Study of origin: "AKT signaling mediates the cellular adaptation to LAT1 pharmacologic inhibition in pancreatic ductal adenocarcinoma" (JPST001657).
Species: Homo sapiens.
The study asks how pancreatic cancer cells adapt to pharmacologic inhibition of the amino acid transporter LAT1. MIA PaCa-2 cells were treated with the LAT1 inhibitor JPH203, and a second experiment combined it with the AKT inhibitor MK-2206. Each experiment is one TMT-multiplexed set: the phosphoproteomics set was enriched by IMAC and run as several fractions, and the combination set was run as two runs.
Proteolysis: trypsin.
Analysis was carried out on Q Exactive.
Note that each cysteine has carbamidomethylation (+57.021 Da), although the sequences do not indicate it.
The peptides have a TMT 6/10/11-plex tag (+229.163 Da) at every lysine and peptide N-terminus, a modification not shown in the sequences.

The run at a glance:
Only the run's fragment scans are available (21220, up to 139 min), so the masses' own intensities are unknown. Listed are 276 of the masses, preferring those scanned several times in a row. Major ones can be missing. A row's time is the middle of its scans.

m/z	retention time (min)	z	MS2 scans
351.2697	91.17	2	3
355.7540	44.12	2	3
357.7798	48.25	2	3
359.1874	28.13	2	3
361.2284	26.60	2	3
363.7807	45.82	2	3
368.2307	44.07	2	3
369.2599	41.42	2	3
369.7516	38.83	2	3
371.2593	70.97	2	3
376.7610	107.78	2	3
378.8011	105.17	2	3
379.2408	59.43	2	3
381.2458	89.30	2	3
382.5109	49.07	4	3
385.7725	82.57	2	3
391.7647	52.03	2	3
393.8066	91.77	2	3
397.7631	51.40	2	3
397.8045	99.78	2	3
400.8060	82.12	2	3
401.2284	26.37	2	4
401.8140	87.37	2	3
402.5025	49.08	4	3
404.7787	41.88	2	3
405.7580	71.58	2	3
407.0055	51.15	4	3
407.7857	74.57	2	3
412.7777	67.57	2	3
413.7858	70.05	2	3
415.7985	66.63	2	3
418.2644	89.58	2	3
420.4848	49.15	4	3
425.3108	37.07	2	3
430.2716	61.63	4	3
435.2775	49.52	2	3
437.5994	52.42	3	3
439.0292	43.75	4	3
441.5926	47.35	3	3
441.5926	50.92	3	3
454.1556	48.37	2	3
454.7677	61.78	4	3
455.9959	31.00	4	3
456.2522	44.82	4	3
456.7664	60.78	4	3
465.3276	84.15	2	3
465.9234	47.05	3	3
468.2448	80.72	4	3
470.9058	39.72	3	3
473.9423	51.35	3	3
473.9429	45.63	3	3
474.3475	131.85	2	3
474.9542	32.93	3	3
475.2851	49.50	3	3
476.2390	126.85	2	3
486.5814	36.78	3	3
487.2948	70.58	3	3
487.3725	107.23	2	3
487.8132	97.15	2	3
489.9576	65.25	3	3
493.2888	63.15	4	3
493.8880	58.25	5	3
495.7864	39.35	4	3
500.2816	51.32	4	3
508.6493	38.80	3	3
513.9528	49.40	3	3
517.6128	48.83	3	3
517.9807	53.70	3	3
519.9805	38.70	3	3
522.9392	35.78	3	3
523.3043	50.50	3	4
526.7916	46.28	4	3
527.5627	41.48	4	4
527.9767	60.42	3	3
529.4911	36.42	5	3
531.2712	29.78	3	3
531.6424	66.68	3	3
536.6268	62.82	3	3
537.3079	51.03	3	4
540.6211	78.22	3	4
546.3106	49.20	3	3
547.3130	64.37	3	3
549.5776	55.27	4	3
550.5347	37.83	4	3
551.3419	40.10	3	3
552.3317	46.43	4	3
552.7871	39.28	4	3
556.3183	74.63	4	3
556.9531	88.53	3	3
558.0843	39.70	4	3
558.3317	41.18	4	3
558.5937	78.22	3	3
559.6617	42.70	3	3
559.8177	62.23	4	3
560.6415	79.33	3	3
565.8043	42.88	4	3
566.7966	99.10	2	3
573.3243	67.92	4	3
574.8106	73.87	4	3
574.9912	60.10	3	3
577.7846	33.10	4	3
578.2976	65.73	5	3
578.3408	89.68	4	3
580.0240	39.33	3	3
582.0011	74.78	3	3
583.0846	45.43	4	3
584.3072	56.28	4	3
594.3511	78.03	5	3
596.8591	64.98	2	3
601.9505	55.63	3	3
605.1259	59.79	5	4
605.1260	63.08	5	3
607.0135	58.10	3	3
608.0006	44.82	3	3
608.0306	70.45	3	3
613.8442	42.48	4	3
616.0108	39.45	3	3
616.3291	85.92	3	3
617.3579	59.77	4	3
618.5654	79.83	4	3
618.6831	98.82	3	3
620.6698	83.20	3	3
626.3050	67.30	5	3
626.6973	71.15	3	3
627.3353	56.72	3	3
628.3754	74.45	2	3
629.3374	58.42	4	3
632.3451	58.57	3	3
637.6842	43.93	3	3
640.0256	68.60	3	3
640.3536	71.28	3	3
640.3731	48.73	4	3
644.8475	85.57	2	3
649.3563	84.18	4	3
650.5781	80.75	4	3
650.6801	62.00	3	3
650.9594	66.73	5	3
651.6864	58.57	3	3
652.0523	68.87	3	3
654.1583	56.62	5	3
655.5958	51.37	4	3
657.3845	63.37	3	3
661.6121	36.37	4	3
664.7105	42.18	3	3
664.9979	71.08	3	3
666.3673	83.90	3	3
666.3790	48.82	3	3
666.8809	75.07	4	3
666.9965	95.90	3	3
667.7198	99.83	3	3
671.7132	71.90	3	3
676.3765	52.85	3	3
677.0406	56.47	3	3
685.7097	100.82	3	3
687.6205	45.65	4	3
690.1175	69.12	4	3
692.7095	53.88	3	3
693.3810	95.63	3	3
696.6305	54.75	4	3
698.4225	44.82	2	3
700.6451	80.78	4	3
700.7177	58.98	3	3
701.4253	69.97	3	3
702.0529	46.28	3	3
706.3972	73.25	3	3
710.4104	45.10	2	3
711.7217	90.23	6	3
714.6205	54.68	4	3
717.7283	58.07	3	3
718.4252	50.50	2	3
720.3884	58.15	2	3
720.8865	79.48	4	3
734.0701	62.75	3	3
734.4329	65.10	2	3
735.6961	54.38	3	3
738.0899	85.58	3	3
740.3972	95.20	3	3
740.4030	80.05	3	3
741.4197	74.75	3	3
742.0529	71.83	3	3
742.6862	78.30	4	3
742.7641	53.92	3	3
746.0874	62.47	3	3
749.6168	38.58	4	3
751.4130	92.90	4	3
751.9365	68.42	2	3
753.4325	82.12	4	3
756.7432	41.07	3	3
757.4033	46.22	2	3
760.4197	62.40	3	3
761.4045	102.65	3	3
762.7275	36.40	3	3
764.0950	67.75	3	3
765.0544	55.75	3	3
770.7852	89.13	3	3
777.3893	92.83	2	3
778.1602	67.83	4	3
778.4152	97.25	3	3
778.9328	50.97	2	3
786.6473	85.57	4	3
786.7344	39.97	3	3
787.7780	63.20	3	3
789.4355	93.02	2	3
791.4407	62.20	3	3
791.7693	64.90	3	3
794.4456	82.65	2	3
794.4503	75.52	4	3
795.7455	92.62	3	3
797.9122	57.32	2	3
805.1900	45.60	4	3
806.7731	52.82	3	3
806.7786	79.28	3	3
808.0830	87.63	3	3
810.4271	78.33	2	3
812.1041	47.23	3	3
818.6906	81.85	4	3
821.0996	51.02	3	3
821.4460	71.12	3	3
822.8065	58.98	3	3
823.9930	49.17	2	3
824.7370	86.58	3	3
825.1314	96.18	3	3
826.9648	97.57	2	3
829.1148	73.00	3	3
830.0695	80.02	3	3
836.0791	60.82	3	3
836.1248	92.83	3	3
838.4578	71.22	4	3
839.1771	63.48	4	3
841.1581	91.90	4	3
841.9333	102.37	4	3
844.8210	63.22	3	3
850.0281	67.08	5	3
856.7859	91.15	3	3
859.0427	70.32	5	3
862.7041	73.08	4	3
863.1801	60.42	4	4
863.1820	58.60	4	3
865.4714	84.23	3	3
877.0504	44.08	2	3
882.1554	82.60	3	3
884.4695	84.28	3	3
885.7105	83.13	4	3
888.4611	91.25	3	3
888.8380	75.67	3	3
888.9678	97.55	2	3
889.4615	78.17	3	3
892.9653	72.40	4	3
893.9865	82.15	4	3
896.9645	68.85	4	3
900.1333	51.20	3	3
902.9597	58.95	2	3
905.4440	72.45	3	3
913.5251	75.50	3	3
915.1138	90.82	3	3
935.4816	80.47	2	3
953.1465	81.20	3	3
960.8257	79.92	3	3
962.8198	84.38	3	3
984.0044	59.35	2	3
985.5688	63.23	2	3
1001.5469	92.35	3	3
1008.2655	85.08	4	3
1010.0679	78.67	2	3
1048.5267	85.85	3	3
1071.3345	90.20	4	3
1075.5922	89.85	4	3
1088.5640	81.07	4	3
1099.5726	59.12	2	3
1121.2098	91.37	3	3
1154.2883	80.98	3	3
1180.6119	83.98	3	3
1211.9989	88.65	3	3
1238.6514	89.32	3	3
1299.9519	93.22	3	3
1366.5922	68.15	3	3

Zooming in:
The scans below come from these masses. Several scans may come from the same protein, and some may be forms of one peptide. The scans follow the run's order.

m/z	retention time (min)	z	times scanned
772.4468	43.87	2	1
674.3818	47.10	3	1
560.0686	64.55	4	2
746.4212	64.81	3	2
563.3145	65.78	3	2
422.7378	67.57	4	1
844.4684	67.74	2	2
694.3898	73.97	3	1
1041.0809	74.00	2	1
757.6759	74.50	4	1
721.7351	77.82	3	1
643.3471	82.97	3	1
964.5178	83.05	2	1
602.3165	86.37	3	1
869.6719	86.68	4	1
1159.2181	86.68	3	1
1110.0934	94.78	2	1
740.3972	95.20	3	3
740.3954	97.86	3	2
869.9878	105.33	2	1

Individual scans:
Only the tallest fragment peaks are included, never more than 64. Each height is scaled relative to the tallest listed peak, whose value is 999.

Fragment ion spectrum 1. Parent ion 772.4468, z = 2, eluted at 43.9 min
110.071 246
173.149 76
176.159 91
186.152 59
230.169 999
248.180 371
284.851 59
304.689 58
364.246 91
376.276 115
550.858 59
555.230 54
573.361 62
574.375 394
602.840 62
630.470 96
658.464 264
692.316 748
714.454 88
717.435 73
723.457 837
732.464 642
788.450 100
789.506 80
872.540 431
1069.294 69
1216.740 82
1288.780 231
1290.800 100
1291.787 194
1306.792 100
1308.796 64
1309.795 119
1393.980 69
Best candidate: AKMT(ph)PTK [near certain]
Ion assignments:
230.169,intact tag
376.276,y1
573.361,y6-H3PO4^2
574.375,y3
630.470,a2
658.464,b2
723.457,parent-H3PO4^2
788.450,y5-H3PO4
789.506,b3
872.540,b4-H3PO4

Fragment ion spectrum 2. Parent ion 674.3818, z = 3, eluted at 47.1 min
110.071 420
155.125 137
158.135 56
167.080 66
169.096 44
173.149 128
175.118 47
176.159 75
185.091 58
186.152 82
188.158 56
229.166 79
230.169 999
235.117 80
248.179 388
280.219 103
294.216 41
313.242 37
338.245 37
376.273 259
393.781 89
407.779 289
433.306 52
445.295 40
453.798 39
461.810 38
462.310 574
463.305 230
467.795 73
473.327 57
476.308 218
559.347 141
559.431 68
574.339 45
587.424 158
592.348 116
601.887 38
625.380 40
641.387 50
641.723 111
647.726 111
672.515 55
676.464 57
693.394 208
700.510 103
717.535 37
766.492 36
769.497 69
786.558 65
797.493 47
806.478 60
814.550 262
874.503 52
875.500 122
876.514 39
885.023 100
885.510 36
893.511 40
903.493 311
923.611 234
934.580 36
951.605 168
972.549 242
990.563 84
Best candidate: KLNHPS(ph)LTESK [near certain]
Ion assignments:
110.071,imm. H
230.169,intact tag
235.117,int(HP)
294.216,b1^2
376.273,y1
407.779,b3^2
445.295,y2-H2O
463.305,y2
467.795,b4-NH3^2
476.308,b4^2
559.347,b6-H3PO4^2
559.431,a1
574.339,y3-H2O
587.424,b1
592.348,y3
641.723,parent-H3PO4^3
672.515,a2
693.394,y4
700.510,b2
786.558,a3
806.478,y5
814.550,b3
875.500,y6-H3PO4
923.611,a4
934.580,b4-NH3
951.605,b4
972.549,y7-H3PO4

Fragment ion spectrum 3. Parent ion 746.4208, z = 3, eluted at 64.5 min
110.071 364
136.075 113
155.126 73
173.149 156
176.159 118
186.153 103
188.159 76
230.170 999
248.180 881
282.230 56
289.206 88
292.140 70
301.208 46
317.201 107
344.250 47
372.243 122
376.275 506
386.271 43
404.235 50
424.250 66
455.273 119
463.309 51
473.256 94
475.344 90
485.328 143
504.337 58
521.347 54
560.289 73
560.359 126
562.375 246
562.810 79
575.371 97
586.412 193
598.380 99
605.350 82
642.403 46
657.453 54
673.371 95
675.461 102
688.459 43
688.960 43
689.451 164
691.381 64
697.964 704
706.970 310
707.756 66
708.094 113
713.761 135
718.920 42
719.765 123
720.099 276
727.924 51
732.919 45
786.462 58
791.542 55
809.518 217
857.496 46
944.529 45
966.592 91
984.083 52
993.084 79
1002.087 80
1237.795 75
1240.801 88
Best candidate: RRASQEANLLT(ph)LAQK [likely]; or RRAS(ph)QEANLLTLAQK [long shot]
These differ only in where the modification sits.
Ion assignments (first sequence):
230.170,intact tag
376.275,y1
386.271,b1
504.337,y2
562.810,b8-H2O^2
575.371,y3
605.350,y8^2
688.459,y4
713.761,parent-H3PO4^3

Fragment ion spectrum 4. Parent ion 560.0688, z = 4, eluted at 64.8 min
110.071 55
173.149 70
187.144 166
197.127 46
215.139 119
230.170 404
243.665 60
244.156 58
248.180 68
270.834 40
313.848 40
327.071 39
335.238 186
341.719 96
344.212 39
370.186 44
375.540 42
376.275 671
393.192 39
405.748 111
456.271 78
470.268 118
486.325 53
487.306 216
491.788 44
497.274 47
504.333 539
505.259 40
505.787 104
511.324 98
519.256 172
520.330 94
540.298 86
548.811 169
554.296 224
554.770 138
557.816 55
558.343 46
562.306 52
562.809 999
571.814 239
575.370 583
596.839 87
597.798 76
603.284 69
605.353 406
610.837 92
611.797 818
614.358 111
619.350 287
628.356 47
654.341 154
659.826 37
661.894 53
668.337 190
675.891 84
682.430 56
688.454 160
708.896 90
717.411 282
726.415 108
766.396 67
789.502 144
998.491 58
Best candidate: RRAS(ph)QEANLLTLAQK [near certain]
Ion assignments:
187.144,int(LT-CO)
197.127,int(LT-H2O)
215.139,int(LT)
230.170,intact tag
244.156,y2-NH3^2
341.719,b4-H3PO4^2
370.186,b7^3
376.275,y1
405.748,b5-H3PO4^2
470.268,b6-H3PO4^2
486.325,y2-H2O
487.306,y2-NH3
504.333,y2
505.787,b7-H3PO4^2
519.256,b6^2
554.770,b7^2
558.343,y3-NH3
562.809,b8-H3PO4^2
575.370,y3
603.284,b8-NH3^2
611.797,b8^2
619.350,b9-H3PO4^2
659.826,b9-NH3^2
668.337,b9^2
675.891,b10-H3PO4^2
682.430,b4-H3PO4
688.454,y4
726.415,b11-H3PO4^2
766.396,b11-H2O^2
789.502,y5

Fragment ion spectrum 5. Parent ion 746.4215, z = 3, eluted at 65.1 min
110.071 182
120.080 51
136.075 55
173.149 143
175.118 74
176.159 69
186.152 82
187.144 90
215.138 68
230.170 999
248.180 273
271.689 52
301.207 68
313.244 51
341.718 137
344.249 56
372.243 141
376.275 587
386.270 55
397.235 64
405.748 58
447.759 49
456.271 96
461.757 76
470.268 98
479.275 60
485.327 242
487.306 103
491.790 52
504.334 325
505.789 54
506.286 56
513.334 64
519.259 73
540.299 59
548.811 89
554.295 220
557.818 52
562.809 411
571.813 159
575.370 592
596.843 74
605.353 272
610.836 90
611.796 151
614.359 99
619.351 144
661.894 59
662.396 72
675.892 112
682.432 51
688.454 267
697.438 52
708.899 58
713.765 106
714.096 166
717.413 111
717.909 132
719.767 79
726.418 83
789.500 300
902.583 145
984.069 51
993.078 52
Same neutral mass as scan 4, at another charge and at about the same time. The peaks in common include scan 4's b6^2, b8^2, y1, y2, y3, y4 and y5.
Best candidate: RRAS(ph)QEANLLTLAQK [near certain]
Ion assignments:
187.144,int(LT-CO)
215.138,int(LT)
230.170,intact tag
271.689,b2^2
341.718,b4-H3PO4^2
376.275,y1
386.270,b1
405.748,b5-H3PO4^2
470.268,b6-H3PO4^2
487.306,y2-NH3
504.334,y2
505.789,b7-H3PO4^2
506.286,b7-H3PO4^2 iso1
519.259,b6^2
562.809,b8-H3PO4^2
575.370,y3
611.796,b8^2
619.351,b9-H3PO4^2
675.892,b10-H3PO4^2
682.432,b4-H3PO4
688.454,y4
713.765,parent-H3PO4^3
714.096,parent-H3PO4^3 iso1
726.418,b11-H3PO4^2
789.500,y5
902.583,y6

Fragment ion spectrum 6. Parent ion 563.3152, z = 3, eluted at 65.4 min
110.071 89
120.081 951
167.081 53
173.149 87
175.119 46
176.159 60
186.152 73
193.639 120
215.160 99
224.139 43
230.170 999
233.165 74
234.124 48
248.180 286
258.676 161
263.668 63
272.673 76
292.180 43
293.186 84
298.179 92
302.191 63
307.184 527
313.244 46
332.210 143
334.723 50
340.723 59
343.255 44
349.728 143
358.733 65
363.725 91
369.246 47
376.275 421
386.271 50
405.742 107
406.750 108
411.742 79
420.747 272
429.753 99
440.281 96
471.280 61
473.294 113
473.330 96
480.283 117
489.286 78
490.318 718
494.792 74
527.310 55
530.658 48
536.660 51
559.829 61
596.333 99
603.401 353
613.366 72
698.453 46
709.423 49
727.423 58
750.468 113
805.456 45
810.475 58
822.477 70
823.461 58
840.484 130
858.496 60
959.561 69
Best candidate: RASS(ph)LNFLNK [likely]; or RAS(ph)SLNFLNK [long shot]
These differ only in where the modification sits.
Ion assignments (first sequence):
120.081,imm. F
193.639,b1^2
230.170,intact tag
263.668,b3-H2O^2
272.673,b3^2
307.184,b4-H3PO4^2
363.725,b5-H3PO4^2
376.275,y1
386.271,b1
420.747,b6-H3PO4^2
440.281,b2-NH3
473.294,y2-NH3
490.318,y2
527.310,b3-NH3
530.658,parent-H3PO4^3
603.401,y3
613.366,b4-H3PO4
750.468,y4
840.484,b6-H3PO4

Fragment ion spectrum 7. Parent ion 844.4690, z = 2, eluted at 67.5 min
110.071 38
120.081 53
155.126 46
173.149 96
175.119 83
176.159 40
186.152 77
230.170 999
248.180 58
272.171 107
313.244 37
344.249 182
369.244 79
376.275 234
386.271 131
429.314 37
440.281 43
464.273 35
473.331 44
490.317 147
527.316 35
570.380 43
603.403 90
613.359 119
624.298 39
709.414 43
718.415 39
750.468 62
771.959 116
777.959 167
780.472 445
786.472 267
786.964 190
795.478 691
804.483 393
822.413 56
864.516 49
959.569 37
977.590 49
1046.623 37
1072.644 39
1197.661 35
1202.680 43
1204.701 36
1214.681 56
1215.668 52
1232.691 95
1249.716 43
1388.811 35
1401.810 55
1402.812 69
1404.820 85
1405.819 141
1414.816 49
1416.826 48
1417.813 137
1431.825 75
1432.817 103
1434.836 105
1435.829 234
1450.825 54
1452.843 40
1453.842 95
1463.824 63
Best candidate: RASS(ph)LNFLNK [very likely]; or RAS(ph)SLNFLNK [long shot]
These differ only in where the modification sits.
Ion assignments (first sequence):
120.081,imm. F
230.170,intact tag
376.275,y1
386.271,b1
429.314,a2
440.281,b2-NH3
490.317,y2
527.316,b3-NH3
603.403,y3
613.359,b4-H3PO4
750.468,y4
795.478,parent-H3PO4^2
864.516,y5
977.590,y6
1046.623,y7-H3PO4
1214.681,b9-H3PO4

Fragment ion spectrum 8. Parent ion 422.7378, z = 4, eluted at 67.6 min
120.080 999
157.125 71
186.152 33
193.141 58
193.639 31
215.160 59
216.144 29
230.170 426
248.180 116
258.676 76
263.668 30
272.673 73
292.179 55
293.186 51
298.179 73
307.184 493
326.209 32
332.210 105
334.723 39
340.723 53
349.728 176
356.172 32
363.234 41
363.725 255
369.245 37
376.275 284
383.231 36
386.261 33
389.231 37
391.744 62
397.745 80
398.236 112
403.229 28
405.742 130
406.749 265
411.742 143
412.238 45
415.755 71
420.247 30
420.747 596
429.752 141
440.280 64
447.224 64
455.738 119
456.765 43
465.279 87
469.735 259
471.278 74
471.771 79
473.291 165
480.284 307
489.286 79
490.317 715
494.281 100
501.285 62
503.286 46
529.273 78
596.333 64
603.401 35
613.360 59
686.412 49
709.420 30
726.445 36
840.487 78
The same neutral mass as scan 7, at another charge and at about the same time. The peaks in common include scan 7's y1, y2 and y3.
Best candidate: RASS(ph)LNFLNK [toss-up]; or RAS(ph)SLNFLNK [toss-up]
These differ only in where the modification sits.
Ion assignments (first sequence):
120.080,imm. F
193.639,b1^2
230.170,intact tag
263.668,b3-H2O^2
272.673,b3^2
307.184,b4-H3PO4^2
356.172,b4^2
363.725,b5-H3PO4^2
376.275,y1
420.747,b6-H3PO4^2
440.280,b2-NH3
469.735,b6^2
473.291,y2-NH3
490.317,y2
494.281,b7-H3PO4^2
603.401,y3
613.360,b4-H3PO4
726.445,b5-H3PO4
840.487,b6-H3PO4

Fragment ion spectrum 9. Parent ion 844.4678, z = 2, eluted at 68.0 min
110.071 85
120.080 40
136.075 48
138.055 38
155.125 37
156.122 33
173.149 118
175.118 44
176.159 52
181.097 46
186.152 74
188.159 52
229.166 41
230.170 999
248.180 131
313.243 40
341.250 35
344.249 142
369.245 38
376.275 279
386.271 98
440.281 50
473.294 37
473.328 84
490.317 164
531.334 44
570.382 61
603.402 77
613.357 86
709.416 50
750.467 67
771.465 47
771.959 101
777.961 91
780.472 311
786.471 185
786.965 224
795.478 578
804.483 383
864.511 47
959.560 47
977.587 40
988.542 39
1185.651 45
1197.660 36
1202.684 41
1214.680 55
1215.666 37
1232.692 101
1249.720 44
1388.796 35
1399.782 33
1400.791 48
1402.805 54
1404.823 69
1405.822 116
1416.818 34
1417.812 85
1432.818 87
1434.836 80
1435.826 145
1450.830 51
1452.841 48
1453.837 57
The same precursor as scan 7. Recurring here: scan 7's b1, y1, y2, y3, y4, y5 and y6.
Best candidate: RASS(ph)LNFLNK [toss-up]; or RAS(ph)SLNFLNK [toss-up]
These differ only in where the modification sits.
Ion assignments (first sequence):
120.080,imm. F
230.170,intact tag
376.275,y1
386.271,b1
440.281,b2-NH3
473.294,y2-NH3
490.317,y2
603.402,y3
613.357,b4-H3PO4
750.467,y4
795.478,parent-H3PO4^2
864.511,y5
977.587,y6
1214.680,b9-H3PO4

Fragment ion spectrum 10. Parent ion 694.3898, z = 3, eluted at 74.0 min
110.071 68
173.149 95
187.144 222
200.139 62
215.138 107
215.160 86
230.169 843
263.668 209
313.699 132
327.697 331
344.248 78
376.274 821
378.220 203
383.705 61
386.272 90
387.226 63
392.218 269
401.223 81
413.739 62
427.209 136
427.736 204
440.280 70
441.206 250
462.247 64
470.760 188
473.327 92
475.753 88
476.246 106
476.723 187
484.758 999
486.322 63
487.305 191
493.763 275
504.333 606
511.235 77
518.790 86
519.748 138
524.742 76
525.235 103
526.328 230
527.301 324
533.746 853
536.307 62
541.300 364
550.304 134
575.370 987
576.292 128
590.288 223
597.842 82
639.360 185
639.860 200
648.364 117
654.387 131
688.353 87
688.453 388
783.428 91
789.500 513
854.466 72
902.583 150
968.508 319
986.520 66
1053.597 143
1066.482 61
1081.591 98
Relative to scan 5, this peptide measures about 156.10 Da lighter. The peaks in common include scan 5's b1, y1, y2, y3, y4, y5 and y6. Shifted by that mass, divided by the ion's charge: that scan's b6^2 to 441.206 (b5^2 here), b8^2 to 533.746 (b7^2 here).
Best candidate: RAS(ph)QEANLLTLAQK [near certain]
Ion assignments:
187.144,int(LT-CO)
215.138,int(LT)
230.169,intact tag
263.668,b3-H3PO4^2
327.697,b4-H3PO4^2
376.274,y1
386.272,b1
392.218,b5-H3PO4^2
427.736,b6-H3PO4^2
440.280,b2-NH3
441.206,b5^2
476.723,b6^2
484.758,b7-H3PO4^2
486.322,y2-H2O
487.305,y2-NH3
504.333,y2
524.742,b7-H2O^2
525.235,b7-NH3^2
526.328,b3-H3PO4
533.746,b7^2
541.300,b8-H3PO4^2
575.370,y3
590.288,b8^2
597.842,b9-H3PO4^2
648.364,b10-H3PO4^2
654.387,b4-H3PO4
688.353,b10-H2O^2
688.453,y4
783.428,b5-H3PO4
789.500,y5
854.466,b6-H3PO4
902.583,y6
968.508,b7-H3PO4
1066.482,b7
1081.591,b8-H3PO4

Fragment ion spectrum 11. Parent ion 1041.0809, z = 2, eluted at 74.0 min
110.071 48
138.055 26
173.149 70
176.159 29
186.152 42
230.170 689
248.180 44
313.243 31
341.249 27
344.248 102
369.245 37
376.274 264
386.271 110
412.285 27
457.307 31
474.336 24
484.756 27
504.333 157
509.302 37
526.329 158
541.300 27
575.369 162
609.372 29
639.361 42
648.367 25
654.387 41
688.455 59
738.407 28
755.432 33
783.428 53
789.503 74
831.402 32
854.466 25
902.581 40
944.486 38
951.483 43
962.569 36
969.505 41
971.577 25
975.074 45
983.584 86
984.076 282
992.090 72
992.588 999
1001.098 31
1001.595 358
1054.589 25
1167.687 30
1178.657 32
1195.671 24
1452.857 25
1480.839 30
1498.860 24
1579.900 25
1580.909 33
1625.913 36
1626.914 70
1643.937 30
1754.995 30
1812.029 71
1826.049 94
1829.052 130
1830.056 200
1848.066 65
The same neutral mass as scan 10, in a different charge state and at about the same time. Recurring here: that scan's b1, y1, y2, y3, y4, y5 and y6.
Best candidate: RAS(ph)QEANLLTLAQK [near certain]
Ion assignments:
230.170,intact tag
376.274,y1
386.271,b1
457.307,b2
484.756,b7-H3PO4^2
504.333,y2
526.329,b3-H3PO4
541.300,b8-H3PO4^2
575.369,y3
648.367,b10-H3PO4^2
654.387,b4-H3PO4
688.455,y4
783.428,b5-H3PO4
789.503,y5
854.466,b6-H3PO4
902.581,y6
992.090,parent-H3PO4^2

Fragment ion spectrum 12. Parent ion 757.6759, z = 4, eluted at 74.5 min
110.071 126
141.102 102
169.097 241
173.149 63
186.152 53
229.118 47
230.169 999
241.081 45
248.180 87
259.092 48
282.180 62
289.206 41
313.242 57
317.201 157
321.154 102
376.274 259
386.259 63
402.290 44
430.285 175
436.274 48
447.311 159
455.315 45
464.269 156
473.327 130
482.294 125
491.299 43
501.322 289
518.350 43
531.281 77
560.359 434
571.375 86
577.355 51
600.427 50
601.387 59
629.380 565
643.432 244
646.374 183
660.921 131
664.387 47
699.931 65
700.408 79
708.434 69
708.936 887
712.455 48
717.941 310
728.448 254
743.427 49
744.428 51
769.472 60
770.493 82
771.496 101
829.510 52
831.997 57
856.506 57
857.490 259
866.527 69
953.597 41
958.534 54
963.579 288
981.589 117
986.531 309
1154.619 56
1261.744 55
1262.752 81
Best candidate: SLAQVEEPAIENVKPPGS(ph)PVAK [near certain]
Ion assignments:
141.102,int(PA-CO)
169.097,int(PA)
229.118,int(VE)
230.169,intact tag
241.081,int(EE-H2O)
259.092,int(EE)
282.180,int(PAI)
289.206,a1
317.201,b1
376.274,y1
402.290,a2
430.285,b2
447.311,y2
455.315,int(KP)
473.327,a3
482.294,y8-H3PO4^2
501.322,b3
531.281,y8^2
571.375,int(NVK)
601.387,a4
629.380,b4
643.432,y4
660.921,y9-H3PO4^2
712.455,y5-H3PO4
728.448,b5
769.472,y6-H3PO4
831.997,y12-H3PO4^2
857.490,b6
866.527,y7-H3PO4
958.534,a7
963.579,y8-H3PO4
986.531,b7
1154.619,b9

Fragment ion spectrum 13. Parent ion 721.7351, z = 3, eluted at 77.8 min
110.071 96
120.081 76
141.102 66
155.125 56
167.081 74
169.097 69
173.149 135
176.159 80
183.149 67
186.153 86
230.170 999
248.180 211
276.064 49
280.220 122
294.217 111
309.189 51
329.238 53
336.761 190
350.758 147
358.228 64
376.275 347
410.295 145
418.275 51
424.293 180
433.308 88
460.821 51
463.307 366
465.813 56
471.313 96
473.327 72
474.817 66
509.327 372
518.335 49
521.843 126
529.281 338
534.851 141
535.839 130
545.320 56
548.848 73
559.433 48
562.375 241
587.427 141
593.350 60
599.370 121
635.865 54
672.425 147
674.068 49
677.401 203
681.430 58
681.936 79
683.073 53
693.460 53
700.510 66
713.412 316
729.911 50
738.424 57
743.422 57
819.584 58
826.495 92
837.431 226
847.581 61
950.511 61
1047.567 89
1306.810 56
Best candidate: KLFTS(ph)PLCDVSK as its M+1 isotope [very likely]; or KLFT(ph)SPLCDVSK as its M+1 isotope [long shot]
These differ only in where the modification sits.
Ion assignments (first sequence):
120.081,imm. F
230.170,intact tag
294.217,b1^2
350.758,b2^2
376.275,y1
424.293,b3^2
463.307,y2
465.813,b4-H2O^2
474.817,b4^2
509.327,b5-H3PO4^2
559.433,a1
562.375,y3
587.427,b1
677.401,y4
700.510,b2
819.584,a3
837.431,y5
847.581,b3
950.511,y6
1047.567,y7

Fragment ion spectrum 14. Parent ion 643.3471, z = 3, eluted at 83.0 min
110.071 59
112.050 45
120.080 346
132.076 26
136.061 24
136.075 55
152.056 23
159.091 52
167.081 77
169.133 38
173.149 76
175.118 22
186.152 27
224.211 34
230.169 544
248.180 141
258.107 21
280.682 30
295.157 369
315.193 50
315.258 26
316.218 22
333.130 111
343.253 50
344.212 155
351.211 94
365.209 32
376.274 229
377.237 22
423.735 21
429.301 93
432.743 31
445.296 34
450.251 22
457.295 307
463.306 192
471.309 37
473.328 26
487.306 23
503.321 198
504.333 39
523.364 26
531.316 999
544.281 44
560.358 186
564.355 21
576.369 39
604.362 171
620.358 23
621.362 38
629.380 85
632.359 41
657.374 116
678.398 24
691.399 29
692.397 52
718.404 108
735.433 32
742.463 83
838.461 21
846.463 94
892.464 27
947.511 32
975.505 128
Best candidate: NLFNQELLS(ph)PSK [near certain]
Ion assignments:
120.080,imm. F
230.169,intact tag
280.682,y3^2
315.193,y4-H3PO4^2
316.218,a1
344.212,b1
376.274,y1
429.301,a2
445.296,y2-H2O
457.295,b2
463.306,y2
560.358,y3
576.369,a3
604.362,b3
629.380,y4-H3PO4
718.404,b4
742.463,y5-H3PO4
846.463,b5
947.511,a6
975.505,b6

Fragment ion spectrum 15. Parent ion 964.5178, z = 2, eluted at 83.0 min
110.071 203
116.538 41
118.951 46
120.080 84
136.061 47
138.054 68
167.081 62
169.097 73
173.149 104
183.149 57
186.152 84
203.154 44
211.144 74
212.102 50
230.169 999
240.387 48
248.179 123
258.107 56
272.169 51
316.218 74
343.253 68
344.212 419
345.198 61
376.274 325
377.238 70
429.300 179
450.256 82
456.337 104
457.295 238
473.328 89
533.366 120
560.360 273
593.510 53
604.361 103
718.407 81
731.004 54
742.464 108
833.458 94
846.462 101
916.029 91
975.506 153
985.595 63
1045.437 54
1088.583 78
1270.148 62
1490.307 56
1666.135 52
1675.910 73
The same neutral mass as scan 14, at another charge and at about the same time. Recurring here: scan 14's b1, b2, b3, b4, b5, b6, y1 and y3.
Best candidate: NLFNQELLS(ph)PSK [near certain]
Ion assignments:
120.080,imm. F
230.169,intact tag
316.218,a1
344.212,b1
376.274,y1
429.300,a2
457.295,b2
560.360,y3
604.361,b3
718.407,b4
742.464,y5-H3PO4
846.462,b5
975.506,b6
1088.583,b7

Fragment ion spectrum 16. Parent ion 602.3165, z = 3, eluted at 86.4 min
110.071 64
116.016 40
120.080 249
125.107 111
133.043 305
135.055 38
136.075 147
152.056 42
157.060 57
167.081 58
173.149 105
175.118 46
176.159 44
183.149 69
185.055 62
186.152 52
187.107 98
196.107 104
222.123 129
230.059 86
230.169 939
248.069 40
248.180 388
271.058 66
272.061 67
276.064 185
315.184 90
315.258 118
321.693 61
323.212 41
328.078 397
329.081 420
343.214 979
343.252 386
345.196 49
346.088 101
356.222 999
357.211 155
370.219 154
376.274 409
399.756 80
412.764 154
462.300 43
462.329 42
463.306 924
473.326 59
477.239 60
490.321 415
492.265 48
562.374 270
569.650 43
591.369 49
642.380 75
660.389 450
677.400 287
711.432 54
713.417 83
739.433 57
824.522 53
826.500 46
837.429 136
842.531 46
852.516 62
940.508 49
Best candidate: LFTS(ph)PLCDVSK [near certain]
Ion assignments:
120.080,imm. F
133.043,imm. C(cam)
230.169,intact tag
315.258,a1
343.252,b1
376.274,y1
462.329,a2
463.306,y2
490.321,b2
562.374,y3
569.650,parent-H3PO4^3
591.369,b3
660.389,b4-H3PO4
677.400,y4
837.429,y5

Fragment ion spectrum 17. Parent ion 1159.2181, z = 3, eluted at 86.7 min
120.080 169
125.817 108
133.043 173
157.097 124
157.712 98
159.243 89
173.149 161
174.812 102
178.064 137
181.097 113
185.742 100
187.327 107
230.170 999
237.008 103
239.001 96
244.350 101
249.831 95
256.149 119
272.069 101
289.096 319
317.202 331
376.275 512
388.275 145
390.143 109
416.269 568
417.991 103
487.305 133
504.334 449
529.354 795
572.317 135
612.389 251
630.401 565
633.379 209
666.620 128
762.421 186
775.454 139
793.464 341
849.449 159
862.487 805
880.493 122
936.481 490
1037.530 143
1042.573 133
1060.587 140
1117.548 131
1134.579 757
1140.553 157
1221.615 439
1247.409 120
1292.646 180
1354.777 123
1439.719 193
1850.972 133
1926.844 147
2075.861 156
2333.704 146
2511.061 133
Best candidate: SVITYS(ph)PTTGTCQMSLFASPTSSEEQK [toss-up]; or SVITYSPT(ph)TGTCQMSLFASPTSSEEQK [long shot]; or SVITYSPTT(ph)GTCQMSLFASPTSSEEQK [long shot]; or SVITYSPTTGT(ph)CQMSLFASPTSSEEQK [long shot]
These differ only in where the modification sits.
Ion assignments (first sequence):
120.080,imm. F
133.043,imm. C(cam)
230.170,intact tag
289.096,int(CQ)
317.202,b1
376.275,y1
388.275,a2
390.143,int(TCQ)
416.269,b2
487.305,y2-NH3
504.334,y2
529.354,b3
612.389,b4-H2O
630.401,b4
633.379,y3
762.421,y4
775.454,b5-H2O
793.464,b5
849.449,y5
862.487,b6-H3PO4
936.481,y6
1037.530,y7
1060.587,b8-H3PO4
1117.548,y8-NH3
1134.579,y8
1140.553,b8-H2O
1221.615,y9
1292.646,y10
1439.719,y11

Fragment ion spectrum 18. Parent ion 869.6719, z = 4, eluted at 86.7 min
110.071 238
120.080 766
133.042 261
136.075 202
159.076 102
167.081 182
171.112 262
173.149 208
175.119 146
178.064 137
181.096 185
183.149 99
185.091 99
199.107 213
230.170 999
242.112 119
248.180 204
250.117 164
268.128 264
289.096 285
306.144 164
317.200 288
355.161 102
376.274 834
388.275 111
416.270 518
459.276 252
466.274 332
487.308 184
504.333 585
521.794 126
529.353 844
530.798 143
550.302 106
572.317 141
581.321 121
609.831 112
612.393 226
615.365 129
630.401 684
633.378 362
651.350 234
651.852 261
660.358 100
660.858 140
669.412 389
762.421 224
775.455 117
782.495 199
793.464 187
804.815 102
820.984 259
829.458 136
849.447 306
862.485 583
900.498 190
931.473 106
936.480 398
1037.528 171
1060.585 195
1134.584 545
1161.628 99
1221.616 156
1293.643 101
Best candidate: SVITYS(ph)PTTGTCQMSLFASPTSSEEQK [very likely]
Ion assignments:
120.080,imm. F
133.042,imm. C(cam)
136.075,imm. Y
159.076,int(TG)
167.081,int(SP-H2O)
171.112,int(PT-CO)
181.096,int(PT-H2O)
185.091,int(SP)
199.107,int(PT)
230.170,intact tag
289.096,int(CQ)
306.144,int(FAS)
317.200,b1
376.274,y1
388.275,a2
416.270,b2
487.308,y2-NH3
504.333,y2
529.353,b3
612.393,b4-H2O
615.365,y3-H2O
630.401,b4
633.378,y3
762.421,y4
775.455,b5-H2O
793.464,b5
849.447,y5
862.485,b6-H3PO4
936.480,y6
1037.528,y7
1060.585,b8-H3PO4
1134.584,y8
1161.628,b9-H3PO4
1221.616,y9

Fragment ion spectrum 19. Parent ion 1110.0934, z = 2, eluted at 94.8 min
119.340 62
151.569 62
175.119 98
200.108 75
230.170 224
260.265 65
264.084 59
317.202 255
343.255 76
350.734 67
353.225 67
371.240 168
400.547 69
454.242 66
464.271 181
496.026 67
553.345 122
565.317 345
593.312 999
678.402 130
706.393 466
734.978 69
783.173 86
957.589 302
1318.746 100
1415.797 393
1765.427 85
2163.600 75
Best candidate: SFELPPYTPPPILS(ph)PVR [near certain]
Ion assignments:
175.119,y1
230.170,intact tag
317.202,b1
371.240,y3
464.271,b2
553.345,y5-H3PO4
565.317,a3
593.312,b3
678.402,a4
706.393,b4
957.589,y9-H3PO4
1318.746,y12-H3PO4
1415.797,y13-H3PO4

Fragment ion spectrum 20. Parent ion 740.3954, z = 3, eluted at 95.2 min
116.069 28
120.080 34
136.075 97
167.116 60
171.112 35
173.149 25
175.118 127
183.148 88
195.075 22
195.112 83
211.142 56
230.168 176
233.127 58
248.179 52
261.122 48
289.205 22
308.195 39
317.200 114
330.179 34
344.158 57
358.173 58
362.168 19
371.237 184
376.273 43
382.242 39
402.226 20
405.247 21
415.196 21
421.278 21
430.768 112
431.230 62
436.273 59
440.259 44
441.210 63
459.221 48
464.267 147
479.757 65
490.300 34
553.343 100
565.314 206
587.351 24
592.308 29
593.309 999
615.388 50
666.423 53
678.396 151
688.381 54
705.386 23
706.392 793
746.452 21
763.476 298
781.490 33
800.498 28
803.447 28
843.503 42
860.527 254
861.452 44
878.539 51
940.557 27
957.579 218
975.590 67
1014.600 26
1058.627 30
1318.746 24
Same neutral mass as scan 19, at another charge and at about the same time. Recurring here: that scan's b1, b2, b3, b4, y1 and y3.
Best candidate: SFELPPYTPPPILS(ph)PVR [near certain]
Ion assignments:
120.080,imm. F
136.075,imm. Y
167.116,int(PP-CO)
175.118,y1
183.148,int(LP-CO)
195.112,int(PP)
211.142,int(LP)
230.168,intact tag
233.127,int(PY-CO)
261.122,int(PY)
289.205,a1
308.195,int(LPP)
317.200,b1
344.158,int(PYT-H2O)
358.173,int(PPY)
362.168,int(PYT)
371.237,y3
382.242,y7-H3PO4^2
405.247,int(PPPI)
421.278,int(PPIL)
430.768,y8-H3PO4^2
431.230,y7^2
436.273,a2
440.259,y4-H3PO4
459.221,int(PPYT)
464.267,b2
479.757,y8^2
553.343,y5-H3PO4
565.314,a3
593.309,b3
666.423,y6-H3PO4
678.396,a4
688.381,b4-H2O
706.392,b4
763.476,y7-H3PO4
803.447,b5
860.527,y8-H3PO4
861.452,y7
957.579,y9-H3PO4
1058.627,y10-H3PO4
1318.746,y12-H3PO4

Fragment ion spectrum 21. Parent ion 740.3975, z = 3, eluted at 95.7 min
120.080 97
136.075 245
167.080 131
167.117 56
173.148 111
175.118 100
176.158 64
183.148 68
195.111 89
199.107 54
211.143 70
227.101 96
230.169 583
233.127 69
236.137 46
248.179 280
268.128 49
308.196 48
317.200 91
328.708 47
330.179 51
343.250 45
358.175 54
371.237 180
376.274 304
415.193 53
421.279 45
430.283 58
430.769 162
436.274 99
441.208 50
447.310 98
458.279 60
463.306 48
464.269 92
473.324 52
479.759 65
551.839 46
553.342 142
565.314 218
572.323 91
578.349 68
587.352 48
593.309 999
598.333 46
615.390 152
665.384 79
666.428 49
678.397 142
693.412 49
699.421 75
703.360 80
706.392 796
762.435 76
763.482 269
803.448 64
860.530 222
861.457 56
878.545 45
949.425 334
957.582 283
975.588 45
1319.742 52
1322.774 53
Same neutral mass as scan 19, in a different charge state. The peaks in common include that scan's b1, b2, b3, b4, y1 and y3.
Best candidate: SFELPPYTPPPILS(ph)PVR [near certain]
Ion assignments:
120.080,imm. F
136.075,imm. Y
167.117,int(PP-CO)
175.118,y1
183.148,int(LP-CO)
195.111,int(PP)
199.107,int(TP)
211.143,int(LP)
230.169,intact tag
308.196,int(LPP)
317.200,b1
358.175,int(PPY)
371.237,y3
421.279,int(PPIL)
430.769,y8-H3PO4^2
436.274,a2
464.269,b2
479.759,y8^2
553.342,y5-H3PO4
565.314,a3
593.309,b3
666.428,y6-H3PO4
678.397,a4
706.392,b4
763.482,y7-H3PO4
803.448,b5
860.530,y8-H3PO4
861.457,y7
957.582,y9-H3PO4

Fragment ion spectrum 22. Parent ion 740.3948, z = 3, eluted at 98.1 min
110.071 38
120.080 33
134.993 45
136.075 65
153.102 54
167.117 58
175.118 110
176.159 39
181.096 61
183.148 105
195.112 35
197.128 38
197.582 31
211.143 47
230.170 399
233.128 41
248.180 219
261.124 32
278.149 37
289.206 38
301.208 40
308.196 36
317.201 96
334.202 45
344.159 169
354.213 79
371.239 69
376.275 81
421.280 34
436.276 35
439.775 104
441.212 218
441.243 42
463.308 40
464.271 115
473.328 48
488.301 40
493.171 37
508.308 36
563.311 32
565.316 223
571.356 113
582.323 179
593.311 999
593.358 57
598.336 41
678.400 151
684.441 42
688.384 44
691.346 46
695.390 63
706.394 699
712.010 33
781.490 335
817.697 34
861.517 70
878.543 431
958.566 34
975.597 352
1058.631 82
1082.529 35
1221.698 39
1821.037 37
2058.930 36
Same precursor as scan 20, but 3 min later. A modification may sit on another residue here, which would move the fragments between the two sites. Shared peaks include scan 20's b1, b2, b3, b4, y1 and y3.
Best candidate: SFELPPYT(ph)PPPILSPVR [near certain]
Ion assignments:
120.080,imm. F
136.075,imm. Y
167.117,int(PP-CO)
175.118,y1
183.148,int(LP-CO)
195.112,int(PP)
197.128,int(PV)
211.143,int(LP)
230.170,intact tag
233.128,int(PY-CO)
261.124,int(PY)
289.206,a1
308.196,int(LPP)
317.201,b1
354.213,y3-NH3
371.239,y3
421.280,int(PPIL)
436.276,a2
439.775,y8^2
441.243,y4-NH3
464.271,b2
488.301,y9^2
508.308,int(PPILS)
565.316,a3
571.356,y5
593.311,b3
678.400,a4
684.441,y6
688.384,b4-H2O
706.394,b4
781.490,y7
861.517,y8-NH3
878.543,y8
958.566,y9-NH3
975.597,y9
1058.631,y10-H3PO4
1221.698,y11-H3PO4

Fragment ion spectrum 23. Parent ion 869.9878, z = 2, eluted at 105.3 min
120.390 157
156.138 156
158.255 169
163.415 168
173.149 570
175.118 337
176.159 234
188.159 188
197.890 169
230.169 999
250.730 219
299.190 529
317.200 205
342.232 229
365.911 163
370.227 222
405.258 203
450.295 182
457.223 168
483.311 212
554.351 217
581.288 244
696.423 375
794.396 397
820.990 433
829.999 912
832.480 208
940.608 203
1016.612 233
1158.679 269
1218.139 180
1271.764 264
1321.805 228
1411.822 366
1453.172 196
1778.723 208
Best candidate: S(ph)ALAAAILATTLTGR [near certain]
Ion assignments:
175.118,y1
230.169,intact tag
370.227,b2-H3PO4
483.311,b3-H3PO4
554.351,b4-H3PO4
581.288,b3
696.423,b6-H3PO4
794.396,b6
820.990,parent-H3PO4^2
832.480,y8
1016.612,y10
1158.679,y12
1271.764,y13

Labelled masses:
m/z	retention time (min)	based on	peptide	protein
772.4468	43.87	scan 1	AKMT(ph)PTK	TICRR (or a close relative)
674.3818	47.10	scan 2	KLNHPS(ph)LTESK	ITGB3BP
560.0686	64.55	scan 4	RRAS(ph)QEANLLTLAQK	MIDEAS
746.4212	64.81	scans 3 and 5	RRAS(ph)QEANLLTLAQK	MIDEAS
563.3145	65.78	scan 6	RASS(ph)LNFLNK (site uncertain)	KLC2
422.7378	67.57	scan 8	RASS(ph)LNFLNK (site uncertain)	KLC2
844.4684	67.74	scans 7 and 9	RASS(ph)LNFLNK (site uncertain)	KLC2
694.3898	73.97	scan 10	RAS(ph)QEANLLTLAQK	MIDEAS
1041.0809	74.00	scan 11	RAS(ph)QEANLLTLAQK	MIDEAS
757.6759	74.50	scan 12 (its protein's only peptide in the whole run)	SLAQVEEPAIENVKPPGS(ph)PVAK	MCM9 (rests on one peptide)
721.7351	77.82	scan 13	KLFTS(ph)PLCDVSK as its M+1 isotope (site uncertain)	TICRR
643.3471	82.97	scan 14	NLFNQELLS(ph)PSK	TICRR
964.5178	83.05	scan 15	NLFNQELLS(ph)PSK	TICRR
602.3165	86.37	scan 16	LFTS(ph)PLCDVSK	TICRR
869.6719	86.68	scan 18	SVITYS(ph)PTTGTCQMSLFASPTSSEEQK	ITGB3BP
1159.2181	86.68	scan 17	SVITYS(ph)PTTGTCQMSLFASPTSSEEQK (site uncertain)	ITGB3BP
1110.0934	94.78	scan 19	SFELPPYTPPPILS(ph)PVR	MIDEAS
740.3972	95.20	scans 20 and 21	SFELPPYTPPPILS(ph)PVR	MIDEAS
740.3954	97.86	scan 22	SFELPPYT(ph)PPPILSPVR	MIDEAS
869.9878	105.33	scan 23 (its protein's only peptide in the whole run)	S(ph)ALAAAILATTLTGR	CEP89 (rests on one peptide)

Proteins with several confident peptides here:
- Scans 1, 13, 14, 15 and 16: 4 peptides of Treslin (TICRR, Q7Z2Z1). These scans cover residues 915-926, 1143-1149 and 1310-1321 of its 1910 residues. 1 of the peptides could also come from a close relative.
- Scans 2, 17 and 18: 2 peptides of Centromere protein R (ITGB3BP, Q13352). These scans cover residues 28-54 and 66-76 of its 177 residues.
- Scans 3, 4, 5, 10, 11, 19, 20, 21 and 22: 3 peptides of Mitotic deacetylase-associated SANT domain protein (MIDEAS, Q6PJG2). These scans cover residues 458-472 and 648-664 of its 1045 residues.